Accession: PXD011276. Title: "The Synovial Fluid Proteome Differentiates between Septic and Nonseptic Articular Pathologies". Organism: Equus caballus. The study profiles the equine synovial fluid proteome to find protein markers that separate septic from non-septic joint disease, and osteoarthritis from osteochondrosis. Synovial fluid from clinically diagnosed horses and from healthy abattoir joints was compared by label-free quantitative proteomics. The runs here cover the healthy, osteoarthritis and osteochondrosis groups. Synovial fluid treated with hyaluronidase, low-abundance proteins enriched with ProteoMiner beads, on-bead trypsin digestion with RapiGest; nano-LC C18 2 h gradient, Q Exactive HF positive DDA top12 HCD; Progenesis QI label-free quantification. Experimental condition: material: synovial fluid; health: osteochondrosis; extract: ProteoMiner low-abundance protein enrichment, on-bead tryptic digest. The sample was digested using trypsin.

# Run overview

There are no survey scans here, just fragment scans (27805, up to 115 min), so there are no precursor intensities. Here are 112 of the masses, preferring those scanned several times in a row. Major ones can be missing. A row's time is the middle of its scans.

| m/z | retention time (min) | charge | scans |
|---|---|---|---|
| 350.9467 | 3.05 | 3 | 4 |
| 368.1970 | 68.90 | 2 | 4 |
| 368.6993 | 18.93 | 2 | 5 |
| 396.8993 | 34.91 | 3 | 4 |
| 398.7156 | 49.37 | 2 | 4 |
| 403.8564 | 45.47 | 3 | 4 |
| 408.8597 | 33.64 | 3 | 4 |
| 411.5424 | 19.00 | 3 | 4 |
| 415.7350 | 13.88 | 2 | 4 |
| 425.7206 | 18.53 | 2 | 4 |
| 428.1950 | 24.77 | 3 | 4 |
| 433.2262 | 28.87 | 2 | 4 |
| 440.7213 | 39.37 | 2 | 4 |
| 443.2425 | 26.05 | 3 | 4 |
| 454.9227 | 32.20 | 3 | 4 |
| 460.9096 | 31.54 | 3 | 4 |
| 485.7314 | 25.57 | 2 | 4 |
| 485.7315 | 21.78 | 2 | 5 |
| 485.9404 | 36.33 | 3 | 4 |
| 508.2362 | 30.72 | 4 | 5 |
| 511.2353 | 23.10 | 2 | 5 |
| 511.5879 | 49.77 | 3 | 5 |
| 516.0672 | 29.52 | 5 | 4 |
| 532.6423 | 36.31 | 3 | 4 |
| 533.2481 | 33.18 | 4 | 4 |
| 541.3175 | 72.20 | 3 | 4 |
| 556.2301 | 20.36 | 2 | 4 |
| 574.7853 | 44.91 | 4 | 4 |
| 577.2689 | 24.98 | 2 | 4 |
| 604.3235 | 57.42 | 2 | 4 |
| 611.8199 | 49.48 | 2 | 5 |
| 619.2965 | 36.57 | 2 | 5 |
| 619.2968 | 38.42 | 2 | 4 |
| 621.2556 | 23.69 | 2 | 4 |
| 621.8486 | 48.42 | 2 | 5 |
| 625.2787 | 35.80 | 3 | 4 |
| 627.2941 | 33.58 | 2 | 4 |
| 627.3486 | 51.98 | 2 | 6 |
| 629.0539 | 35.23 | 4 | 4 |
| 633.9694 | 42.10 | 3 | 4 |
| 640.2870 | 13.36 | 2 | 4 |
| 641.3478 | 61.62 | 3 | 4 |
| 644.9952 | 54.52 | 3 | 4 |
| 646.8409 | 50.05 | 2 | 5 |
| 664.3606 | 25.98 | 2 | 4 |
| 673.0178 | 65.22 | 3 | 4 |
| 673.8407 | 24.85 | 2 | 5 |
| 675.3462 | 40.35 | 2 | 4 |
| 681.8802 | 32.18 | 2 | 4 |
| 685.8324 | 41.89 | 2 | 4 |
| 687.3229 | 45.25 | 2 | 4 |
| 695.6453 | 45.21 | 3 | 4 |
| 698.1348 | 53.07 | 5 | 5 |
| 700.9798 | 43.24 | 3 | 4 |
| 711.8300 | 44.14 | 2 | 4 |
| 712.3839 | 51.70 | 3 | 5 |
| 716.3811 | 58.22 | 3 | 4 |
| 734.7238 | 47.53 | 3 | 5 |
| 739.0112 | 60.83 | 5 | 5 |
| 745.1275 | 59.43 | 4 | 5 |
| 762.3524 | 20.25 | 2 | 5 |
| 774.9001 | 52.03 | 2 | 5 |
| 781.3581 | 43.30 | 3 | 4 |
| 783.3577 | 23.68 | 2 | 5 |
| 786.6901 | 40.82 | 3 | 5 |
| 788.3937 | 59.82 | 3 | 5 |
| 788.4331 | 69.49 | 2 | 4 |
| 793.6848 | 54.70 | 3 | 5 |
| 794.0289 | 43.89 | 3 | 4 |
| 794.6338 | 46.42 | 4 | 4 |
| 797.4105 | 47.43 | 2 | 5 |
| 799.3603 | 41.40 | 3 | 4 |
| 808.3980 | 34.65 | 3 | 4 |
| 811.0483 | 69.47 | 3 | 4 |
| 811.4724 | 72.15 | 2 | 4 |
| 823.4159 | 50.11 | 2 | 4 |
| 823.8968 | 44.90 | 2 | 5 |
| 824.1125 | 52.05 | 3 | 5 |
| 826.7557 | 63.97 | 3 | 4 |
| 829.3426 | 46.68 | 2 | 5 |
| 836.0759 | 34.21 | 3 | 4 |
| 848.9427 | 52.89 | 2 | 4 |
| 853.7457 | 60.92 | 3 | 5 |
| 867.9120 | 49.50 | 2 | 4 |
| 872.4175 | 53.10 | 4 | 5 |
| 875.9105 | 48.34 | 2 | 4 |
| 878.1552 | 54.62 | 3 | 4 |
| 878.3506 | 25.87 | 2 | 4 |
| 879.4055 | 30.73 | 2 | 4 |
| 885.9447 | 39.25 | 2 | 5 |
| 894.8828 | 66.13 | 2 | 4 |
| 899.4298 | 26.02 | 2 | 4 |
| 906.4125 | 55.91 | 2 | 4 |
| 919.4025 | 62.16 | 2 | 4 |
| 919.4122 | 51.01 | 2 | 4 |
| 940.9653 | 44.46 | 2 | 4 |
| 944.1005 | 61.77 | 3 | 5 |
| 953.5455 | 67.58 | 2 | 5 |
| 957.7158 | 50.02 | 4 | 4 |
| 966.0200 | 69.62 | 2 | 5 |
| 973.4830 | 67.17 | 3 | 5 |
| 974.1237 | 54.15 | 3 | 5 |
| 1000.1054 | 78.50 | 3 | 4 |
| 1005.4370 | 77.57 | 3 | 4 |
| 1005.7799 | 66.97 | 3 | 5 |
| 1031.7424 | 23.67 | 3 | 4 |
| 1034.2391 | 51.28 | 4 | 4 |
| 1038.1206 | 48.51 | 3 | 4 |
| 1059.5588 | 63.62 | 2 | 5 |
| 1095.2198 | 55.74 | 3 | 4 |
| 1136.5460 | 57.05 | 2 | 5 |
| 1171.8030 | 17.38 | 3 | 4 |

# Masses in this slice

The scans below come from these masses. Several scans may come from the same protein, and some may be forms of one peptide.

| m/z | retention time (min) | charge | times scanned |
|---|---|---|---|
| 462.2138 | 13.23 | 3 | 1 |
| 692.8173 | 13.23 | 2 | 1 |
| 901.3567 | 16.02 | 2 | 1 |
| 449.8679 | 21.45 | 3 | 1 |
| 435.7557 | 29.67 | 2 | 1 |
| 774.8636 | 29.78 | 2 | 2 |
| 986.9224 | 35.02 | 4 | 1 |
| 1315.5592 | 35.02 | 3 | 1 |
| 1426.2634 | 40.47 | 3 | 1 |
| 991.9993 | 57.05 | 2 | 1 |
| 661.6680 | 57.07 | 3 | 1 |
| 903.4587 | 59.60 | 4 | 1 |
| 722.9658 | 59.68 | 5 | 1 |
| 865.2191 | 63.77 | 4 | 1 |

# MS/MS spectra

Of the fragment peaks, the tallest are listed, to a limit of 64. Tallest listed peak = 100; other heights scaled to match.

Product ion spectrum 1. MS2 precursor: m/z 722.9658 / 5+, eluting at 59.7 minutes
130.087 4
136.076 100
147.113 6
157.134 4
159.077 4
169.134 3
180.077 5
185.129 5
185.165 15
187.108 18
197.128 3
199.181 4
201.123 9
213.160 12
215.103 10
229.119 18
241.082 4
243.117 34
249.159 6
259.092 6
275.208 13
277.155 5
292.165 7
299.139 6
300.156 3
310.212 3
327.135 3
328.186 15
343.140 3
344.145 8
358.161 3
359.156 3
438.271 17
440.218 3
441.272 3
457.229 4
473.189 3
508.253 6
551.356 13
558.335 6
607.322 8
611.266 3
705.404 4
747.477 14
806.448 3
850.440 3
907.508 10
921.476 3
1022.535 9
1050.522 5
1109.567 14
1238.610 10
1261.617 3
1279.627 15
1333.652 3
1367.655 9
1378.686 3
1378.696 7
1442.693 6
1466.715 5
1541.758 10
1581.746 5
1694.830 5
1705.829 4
Interpretation: IADAHVDKAESAAVYYLVLDVEESDC(+57.02)PVLYKK
Conf.: 99%
Fragment assignments: y1-NH3+ (130.087), immonium Y (136.076), y1+ (147.113), a2+ (157.134), internal SA (159.077), internal PV-CO (169.134), b2+ (185.129), internal LV-CO (185.165), internal VD-CO (187.108), internal PV (197.128), internal LD-CO (201.123), internal LV (213.160), internal VD (215.103), internal LD (229.119), internal EE-H2O (241.082), internal YL-CO (249.159), internal EE (259.092), y2+ (275.208), internal YL (277.155), internal YK (292.165), internal YY-CO (299.139), b3+ (300.156), internal PVL (310.212), internal YY (327.135), internal VLD (328.186), internal DVE (344.145), internal VEE (358.161), internal AESA (359.156), y3+ (438.271), internal YYL (440.218), internal LVLD (441.272), internal LDVE (457.229), internal DVEE (473.189), b5+ (508.253), y4+ (551.356), b6+ (607.322), y6+ (747.477), b8+ (850.440), y7+ (907.508), b9+ (921.476), y8+ (1022.535), b10+ (1050.522), y9+ (1109.567), y10+ (1238.610), b13-H2O+ (1261.617), b13+ (1279.627), y11+ (1367.655), b14+ (1378.696), y12+ (1466.715), b15+ (1541.758), y13+ (1581.746), y14+ (1694.830)

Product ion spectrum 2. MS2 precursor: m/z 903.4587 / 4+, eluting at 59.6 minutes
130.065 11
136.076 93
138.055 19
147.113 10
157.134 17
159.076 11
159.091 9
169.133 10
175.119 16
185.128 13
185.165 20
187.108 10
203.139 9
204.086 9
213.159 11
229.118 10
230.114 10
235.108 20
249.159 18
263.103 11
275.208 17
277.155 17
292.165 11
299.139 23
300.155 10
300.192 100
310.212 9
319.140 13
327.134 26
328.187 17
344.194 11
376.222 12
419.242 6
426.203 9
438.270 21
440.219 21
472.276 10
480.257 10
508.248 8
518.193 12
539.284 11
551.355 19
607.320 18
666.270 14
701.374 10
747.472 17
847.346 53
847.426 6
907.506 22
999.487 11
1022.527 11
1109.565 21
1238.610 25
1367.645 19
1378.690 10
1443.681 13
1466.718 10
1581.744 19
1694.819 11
The same neutral mass as scan 1, in a different charge state and at about the same time. The peaks in common include scan 1's y7+, y8+, y9+, y10+, y11+, y12+, y13+ and y14+.
Interpretation: IADAHVDKAESAAVYYLVLDVEESDC(+57.02)PVLYKK
Conf.: 99%
Fragment assignments: immonium Y (136.076), y1+ (147.113), a2+ (157.134), b2+ (185.128), internal SAA (230.114), y2+ (275.208), b3+ (300.155), internal PVL (310.212), internal VLD (328.187), internal YLV (376.222), internal VYY (426.203), y3+ (438.270), internal YYL (440.219), a5+ (480.257), b5+ (508.248), internal VYYL (539.284), y4+ (551.355), b6+ (607.320), y6+ (747.472), y7+ (907.506), y8+ (1022.527), y9+ (1109.565), y10+ (1238.610), y11+ (1367.645), b14+ (1378.690), y12+ (1466.718), y13+ (1581.744), y14+ (1694.819)

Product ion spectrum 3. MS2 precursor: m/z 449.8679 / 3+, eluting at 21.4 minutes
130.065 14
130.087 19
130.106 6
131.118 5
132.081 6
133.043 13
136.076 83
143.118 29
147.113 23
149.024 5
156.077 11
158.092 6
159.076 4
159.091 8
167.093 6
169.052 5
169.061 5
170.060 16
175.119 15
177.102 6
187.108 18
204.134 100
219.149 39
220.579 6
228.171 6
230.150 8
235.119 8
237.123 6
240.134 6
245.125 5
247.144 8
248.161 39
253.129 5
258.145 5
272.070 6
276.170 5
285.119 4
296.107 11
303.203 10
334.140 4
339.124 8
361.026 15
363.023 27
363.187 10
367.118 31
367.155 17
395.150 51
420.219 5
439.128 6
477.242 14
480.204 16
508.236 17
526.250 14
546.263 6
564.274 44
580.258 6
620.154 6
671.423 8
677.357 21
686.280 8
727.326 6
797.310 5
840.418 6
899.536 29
Interpretation: AKEGFEC(+57.02)YDTK
Conf.: 99%
Fragment assignments: y1-NH3+ (130.087), immonium C(cam) (133.043), immonium Y (136.076), y1+ (147.113), y2-H2O+ (230.150), y2+ (248.161), internal EGF (334.140), y3+ (363.187), internal C(+57.02)YD (439.128), y4-H2O+ (508.236), y4+ (526.250), y5+ (686.280), y6-H2O+ (797.310)

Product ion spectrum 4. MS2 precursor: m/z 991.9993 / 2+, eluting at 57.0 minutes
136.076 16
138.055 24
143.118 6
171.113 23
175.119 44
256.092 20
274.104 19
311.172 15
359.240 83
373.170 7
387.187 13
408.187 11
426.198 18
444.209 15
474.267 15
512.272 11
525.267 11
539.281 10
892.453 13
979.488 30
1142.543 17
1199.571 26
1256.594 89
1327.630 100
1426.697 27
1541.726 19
Interpretation: IGLGTDVAGGYSSSMLDAIR
Conf.: 99%
Fragment assignments: immonium Y (136.076), a2+ (143.118), b2+ (171.113), y1+ (175.119), internal GTD-H2O (256.092), internal GTD (274.104), y3+ (359.240), internal GTDV (373.170), internal LGTD (387.187), y4+ (474.267), b6-H2O+ (539.281), y8+ (892.453), y9+ (979.488), y10+ (1142.543), y11+ (1199.571), y12+ (1256.594), y13+ (1327.630), y14+ (1426.697), y15+ (1541.726)

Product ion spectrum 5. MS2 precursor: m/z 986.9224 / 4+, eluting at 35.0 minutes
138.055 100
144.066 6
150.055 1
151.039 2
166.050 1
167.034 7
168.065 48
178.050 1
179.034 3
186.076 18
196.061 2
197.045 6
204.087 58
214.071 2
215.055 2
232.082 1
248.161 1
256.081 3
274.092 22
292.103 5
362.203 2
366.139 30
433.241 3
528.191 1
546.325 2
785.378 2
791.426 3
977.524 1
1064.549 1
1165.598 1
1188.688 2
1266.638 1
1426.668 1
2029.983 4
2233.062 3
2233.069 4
Interpretation: VKDFN(+1913.68)C(+57.02)TTSSVSSALANTK picked at isotope +1
Conf.: 90%
Fragment assignments: HexNAc fragment (138.055), HexNAc fragment (144.066), HexNAc-2H2O (168.065), HexNAc-H2O (186.076), HexNAc (204.087), y2+ (248.161), NeuAc-H2O (274.092), NeuAc (292.103), y3+ (362.203), HexHexNAc (366.139), y4+ (433.241), Hex2HexNAc (528.191), y5+ (546.325), y8+ (791.426), y10+ (977.524), y11+ (1064.549), y12+ (1165.598), y13+ (1266.638), y14+ (1426.668), Y0+ (2029.983), Y1+ (2233.062)

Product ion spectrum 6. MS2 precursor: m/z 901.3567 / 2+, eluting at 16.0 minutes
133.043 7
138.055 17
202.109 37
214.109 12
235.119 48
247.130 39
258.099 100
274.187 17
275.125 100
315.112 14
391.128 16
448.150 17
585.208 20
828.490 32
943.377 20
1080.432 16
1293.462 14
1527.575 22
Interpretation: HHPHGHDFHDHGPC(+57.02)D
Conf.: 90%
Fragment assignments: immonium C(cam) (133.043), internal HP (235.119), a2+ (247.130), b2+ (275.125), internal GPC(+57.02) (315.112), y3+ (391.128), y4+ (448.150), y5+ (585.208), y11+ (1293.462), y13+ (1527.575)

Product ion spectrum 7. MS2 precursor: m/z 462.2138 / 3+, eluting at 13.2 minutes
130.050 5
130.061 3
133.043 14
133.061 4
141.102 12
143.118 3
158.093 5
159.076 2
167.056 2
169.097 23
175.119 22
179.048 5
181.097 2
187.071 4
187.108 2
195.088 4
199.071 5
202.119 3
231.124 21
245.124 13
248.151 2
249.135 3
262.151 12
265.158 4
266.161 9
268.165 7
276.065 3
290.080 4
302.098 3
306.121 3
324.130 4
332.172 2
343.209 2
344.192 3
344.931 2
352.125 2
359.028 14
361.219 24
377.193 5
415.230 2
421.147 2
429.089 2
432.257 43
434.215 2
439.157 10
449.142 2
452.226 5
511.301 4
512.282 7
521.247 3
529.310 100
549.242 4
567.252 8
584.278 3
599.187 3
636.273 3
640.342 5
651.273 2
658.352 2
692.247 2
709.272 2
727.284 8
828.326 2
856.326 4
Interpretation: KHGEDC(+57.02)EPAVSR
Conf.: 99%
Fragment assignments: immonium C(cam) (133.043), internal PA-CO (141.102), y1-NH3+ (158.093), internal GE-CO (159.076), internal PA (169.097), y1+ (175.119), internal GE (187.071), internal VS (187.108), internal HG (195.088), y2-NH3+ (245.124), b2-H2O+ (248.151), b2-NH3+ (249.135), y2+ (262.151), y5++ (265.158), b2+ (266.161), internal PAV (268.165), internal DC(+57.02) (276.065), internal C(+57.02)E (290.080), internal GED (302.098), internal HGE-H2O (306.121), internal HGE (324.130), y3-H2O+ (343.209), y3-NH3+ (344.192), y3+ (361.219), y4-NH3+ (415.230), y4+ (432.257), b4-H2O+ (434.215), internal HGED (439.157), b4+ (452.226), y5-H2O+ (511.301), y5-NH3+ (512.282), y5+ (529.310), b5-H2O+ (549.242), b5+ (567.252), y6-H2O+ (640.342), y6+ (658.352), b6-H2O+ (709.272), b6+ (727.284), a7+ (828.326), b7+ (856.326)

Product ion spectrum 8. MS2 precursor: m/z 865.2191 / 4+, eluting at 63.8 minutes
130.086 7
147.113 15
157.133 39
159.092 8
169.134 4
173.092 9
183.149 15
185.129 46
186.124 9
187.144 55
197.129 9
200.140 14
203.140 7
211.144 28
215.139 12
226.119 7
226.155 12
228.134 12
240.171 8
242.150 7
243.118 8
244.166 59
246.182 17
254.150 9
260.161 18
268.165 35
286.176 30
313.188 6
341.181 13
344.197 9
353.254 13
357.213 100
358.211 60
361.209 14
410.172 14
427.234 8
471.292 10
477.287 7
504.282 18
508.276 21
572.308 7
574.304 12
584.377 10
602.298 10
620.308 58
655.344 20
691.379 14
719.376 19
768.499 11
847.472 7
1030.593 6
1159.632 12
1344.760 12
Interpretation: LATLGGSQALGLDKEIGNFEVGKEFDALLINPK
Conf.: 90%
Fragment assignments: y1-NH3+ (130.086), y1+ (147.113), a2+ (157.133), b2+ (185.129), y2-H2O+ (226.155), internal LGG (228.134), internal ALG (242.150), y2+ (244.166), b3-H2O+ (268.165), b3+ (286.176), internal QAL (313.188), y3-NH3+ (341.181), internal LDK (357.213), y3+ (358.211), y4+ (471.292), y5+ (584.377), b15-NH3++ (719.376), y7+ (768.499), y9+ (1030.593), y10+ (1159.632), y12+ (1344.760)

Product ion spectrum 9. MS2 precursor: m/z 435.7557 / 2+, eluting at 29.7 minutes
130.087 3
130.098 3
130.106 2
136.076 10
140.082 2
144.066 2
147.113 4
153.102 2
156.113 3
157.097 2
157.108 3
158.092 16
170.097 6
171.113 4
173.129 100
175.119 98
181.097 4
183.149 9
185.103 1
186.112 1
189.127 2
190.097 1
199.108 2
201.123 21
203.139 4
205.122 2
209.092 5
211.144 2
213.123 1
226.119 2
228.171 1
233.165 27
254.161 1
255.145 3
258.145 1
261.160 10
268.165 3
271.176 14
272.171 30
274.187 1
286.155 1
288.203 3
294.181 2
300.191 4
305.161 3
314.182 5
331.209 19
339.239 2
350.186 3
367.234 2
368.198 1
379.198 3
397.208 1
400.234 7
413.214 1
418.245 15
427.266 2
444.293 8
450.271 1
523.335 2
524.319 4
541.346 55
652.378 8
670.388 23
Interpretation: LSEPVAVR
Conf.: 95%
Fragment assignments: y1-H2O+ (157.108), y1-NH3+ (158.092), internal VA (171.113), a2+ (173.129), y1+ (175.119), b2+ (201.123), internal PVA (268.165), y5++ (271.176), y2+ (274.187), internal PVAV (367.234), internal EPVA (397.208), y4-NH3+ (427.266), y4+ (444.293), y5-NH3+ (524.319), y5+ (541.346), y6-H2O+ (652.378), y6+ (670.388)

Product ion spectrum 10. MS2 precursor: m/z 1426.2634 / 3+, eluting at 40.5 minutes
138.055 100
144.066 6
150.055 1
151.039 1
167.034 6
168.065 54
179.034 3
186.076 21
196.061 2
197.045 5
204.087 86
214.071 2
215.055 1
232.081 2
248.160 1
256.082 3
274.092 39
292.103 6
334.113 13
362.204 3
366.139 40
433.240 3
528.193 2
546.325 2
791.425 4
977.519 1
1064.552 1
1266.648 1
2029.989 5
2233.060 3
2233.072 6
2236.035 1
Interpretation: VKDFN(+2245.80)C(+57.02)TTSSVSSALANTK picked at isotope +1
Conf.: 90%
Fragment assignments: HexNAc fragment (138.055), HexNAc fragment (144.066), HexNAc-2H2O (168.065), HexNAc-H2O (186.076), HexNAc (204.087), y2+ (248.160), NeuAc-H2O (274.092), NeuAc (292.103), y3+ (362.204), HexHexNAc (366.139), y4+ (433.240), Hex2HexNAc (528.193), y5+ (546.325), y8+ (791.425), y10+ (977.519), y11+ (1064.552), y13+ (1266.648), Y0+ (2029.989), Y1+ (2233.060)

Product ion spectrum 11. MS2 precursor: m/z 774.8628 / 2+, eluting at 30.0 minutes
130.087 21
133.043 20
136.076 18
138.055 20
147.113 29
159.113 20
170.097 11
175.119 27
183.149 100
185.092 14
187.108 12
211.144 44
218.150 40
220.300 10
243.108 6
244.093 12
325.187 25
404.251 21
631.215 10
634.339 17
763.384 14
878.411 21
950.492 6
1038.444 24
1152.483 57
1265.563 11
Interpretation: VSPLNC(+57.02)DETESVAK
Conf.: 99%
Fragment assignments: y1-NH3+ (130.087), immonium C(cam) (133.043), y1+ (147.113), a2+ (159.113), internal PL-CO (183.149), internal SP (185.092), b2+ (187.108), internal PL (211.144), y2+ (218.150), internal PLN (325.187), y4+ (404.251), y6+ (634.339), y7+ (763.384), y8+ (878.411), y9+ (1038.444), y10+ (1152.483), y11+ (1265.563)

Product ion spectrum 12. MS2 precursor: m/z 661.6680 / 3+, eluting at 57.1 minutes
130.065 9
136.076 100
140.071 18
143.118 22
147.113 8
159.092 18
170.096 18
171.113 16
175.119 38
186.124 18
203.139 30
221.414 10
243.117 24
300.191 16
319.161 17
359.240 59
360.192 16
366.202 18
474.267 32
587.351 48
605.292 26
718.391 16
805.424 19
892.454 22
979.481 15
Same neutral mass as scan 4, at another charge and at about the same time. Recurring here: that scan's b2+, y1+, y3+, y4+, y8+ and y9+.
Interpretation: IGLGTDVAGGYSSSMLDAIR
Conf.: 90%
Fragment assignments: immonium Y (136.076), a2+ (143.118), b2+ (171.113), y1+ (175.119), y3+ (359.240), y4+ (474.267), y5+ (587.351), y6+ (718.391), y7+ (805.424), y8+ (892.454), y9+ (979.481)

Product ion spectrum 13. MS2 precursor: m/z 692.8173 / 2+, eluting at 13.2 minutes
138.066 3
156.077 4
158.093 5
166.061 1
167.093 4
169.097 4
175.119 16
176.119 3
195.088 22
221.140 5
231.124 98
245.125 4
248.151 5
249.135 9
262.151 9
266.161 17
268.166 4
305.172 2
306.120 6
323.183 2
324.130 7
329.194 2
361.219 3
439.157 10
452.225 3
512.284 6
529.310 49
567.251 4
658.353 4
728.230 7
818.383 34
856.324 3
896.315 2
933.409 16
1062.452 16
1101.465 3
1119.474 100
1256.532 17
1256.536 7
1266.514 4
The same neutral mass as scan 7, at another charge and at about the same time. Shared peaks include scan 7's b4+, b5+, b7+, y1+, y2+, y3+, y5+ and y6+.
Interpretation: KHGEDC(+57.02)EPAVSR
Conf.: 99%
Fragment assignments: y1-NH3+ (158.093), internal HG-CO (167.093), internal PA (169.097), y1+ (175.119), internal HG (195.088), y2-NH3+ (245.125), b2-H2O+ (248.151), b2-NH3+ (249.135), y2+ (262.151), b2+ (266.161), internal PAV (268.166), b3-H2O+ (305.172), internal HGE-H2O (306.120), b3+ (323.183), internal HGE (324.130), y3+ (361.219), internal HGED (439.157), b4+ (452.225), y5-NH3+ (512.284), y5+ (529.310), b5+ (567.251), y6+ (658.353), y7+ (818.383), b7+ (856.324), y8+ (933.409), y9+ (1062.452), y10-H2O+ (1101.465), y10+ (1119.474), y11+ (1256.532)

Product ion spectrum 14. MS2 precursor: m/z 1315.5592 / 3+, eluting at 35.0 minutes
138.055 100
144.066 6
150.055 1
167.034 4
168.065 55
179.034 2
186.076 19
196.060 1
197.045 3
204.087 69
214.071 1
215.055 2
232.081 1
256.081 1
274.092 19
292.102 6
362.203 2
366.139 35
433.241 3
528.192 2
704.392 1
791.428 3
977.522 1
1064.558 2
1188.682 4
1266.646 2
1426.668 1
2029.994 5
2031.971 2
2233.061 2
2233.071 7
Interpretation: VKDFN(+1913.68)C(+57.02)TTSSVSSALANTK picked at isotope +1
Conf.: 90%
Fragment assignments: HexNAc fragment (138.055), HexNAc fragment (144.066), HexNAc-2H2O (168.065), HexNAc-H2O (186.076), HexNAc (204.087), NeuAc-H2O (274.092), NeuAc (292.102), y3+ (362.203), HexHexNAc (366.139), y4+ (433.241), Hex2HexNAc (528.192), y7+ (704.392), y8+ (791.428), y10+ (977.522), y11+ (1064.558), y13+ (1266.646), y14+ (1426.668), Y0+ (2029.994), Y1+ (2233.061)

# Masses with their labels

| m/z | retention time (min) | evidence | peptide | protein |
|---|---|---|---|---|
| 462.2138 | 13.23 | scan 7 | KHGEDC(+57.02)EPAVSR | hrg |
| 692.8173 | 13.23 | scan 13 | KHGEDC(+57.02)EPAVSR | hrg |
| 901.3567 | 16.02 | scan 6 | HHPHGHDFHDHGPC(+57.02)D | hrg |
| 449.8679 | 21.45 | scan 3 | AKEGFEC(+57.02)YDTK | HHIPL2 |
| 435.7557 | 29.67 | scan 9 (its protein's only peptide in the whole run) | LSEPVAVR | UTP20 (rests on one peptide) |
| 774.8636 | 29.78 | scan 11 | VSPLNC(+57.02)DETESVAK | hrg |
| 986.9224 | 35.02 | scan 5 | VKDFN(+1913.68)C(+57.02)TTSSVSSALANTK picked at isotope +1 | hrg |
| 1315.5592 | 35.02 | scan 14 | VKDFN(+1913.68)C(+57.02)TTSSVSSALANTK picked at isotope +1 | hrg |
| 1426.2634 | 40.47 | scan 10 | VKDFN(+2245.80)C(+57.02)TTSSVSSALANTK picked at isotope +1 | hrg |
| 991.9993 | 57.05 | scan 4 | IGLGTDVAGGYSSSMLDAIR | a variant or close relative of GDA |
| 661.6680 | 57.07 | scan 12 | IGLGTDVAGGYSSSMLDAIR | a variant or close relative of GDA |
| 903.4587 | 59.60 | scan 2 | IADAHVDKAESAAVYYLVLDVEESDC(+57.02)PVLYKK | hrg |
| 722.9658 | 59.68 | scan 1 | IADAHVDKAESAAVYYLVLDVEESDC(+57.02)PVLYKK | hrg |
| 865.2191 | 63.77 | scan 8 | LATLGGSQALGLDKEIGNFEVGKEFDALLINPK | GDA |

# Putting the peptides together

- Scans 1, 2, 5, 6, 7, 10, 11, 13 and 14: 5 peptides of Histidine-rich glycoprotein (hrg, A0A915VF08). These scans cover residues 22-35, 56-98, 124-142 and 385-399 of its 509 residues.
- Scans 4, 8 and 12: 2 peptides of Guanine deaminase (GDA, A0A9L0RZV4) or of its close relatives.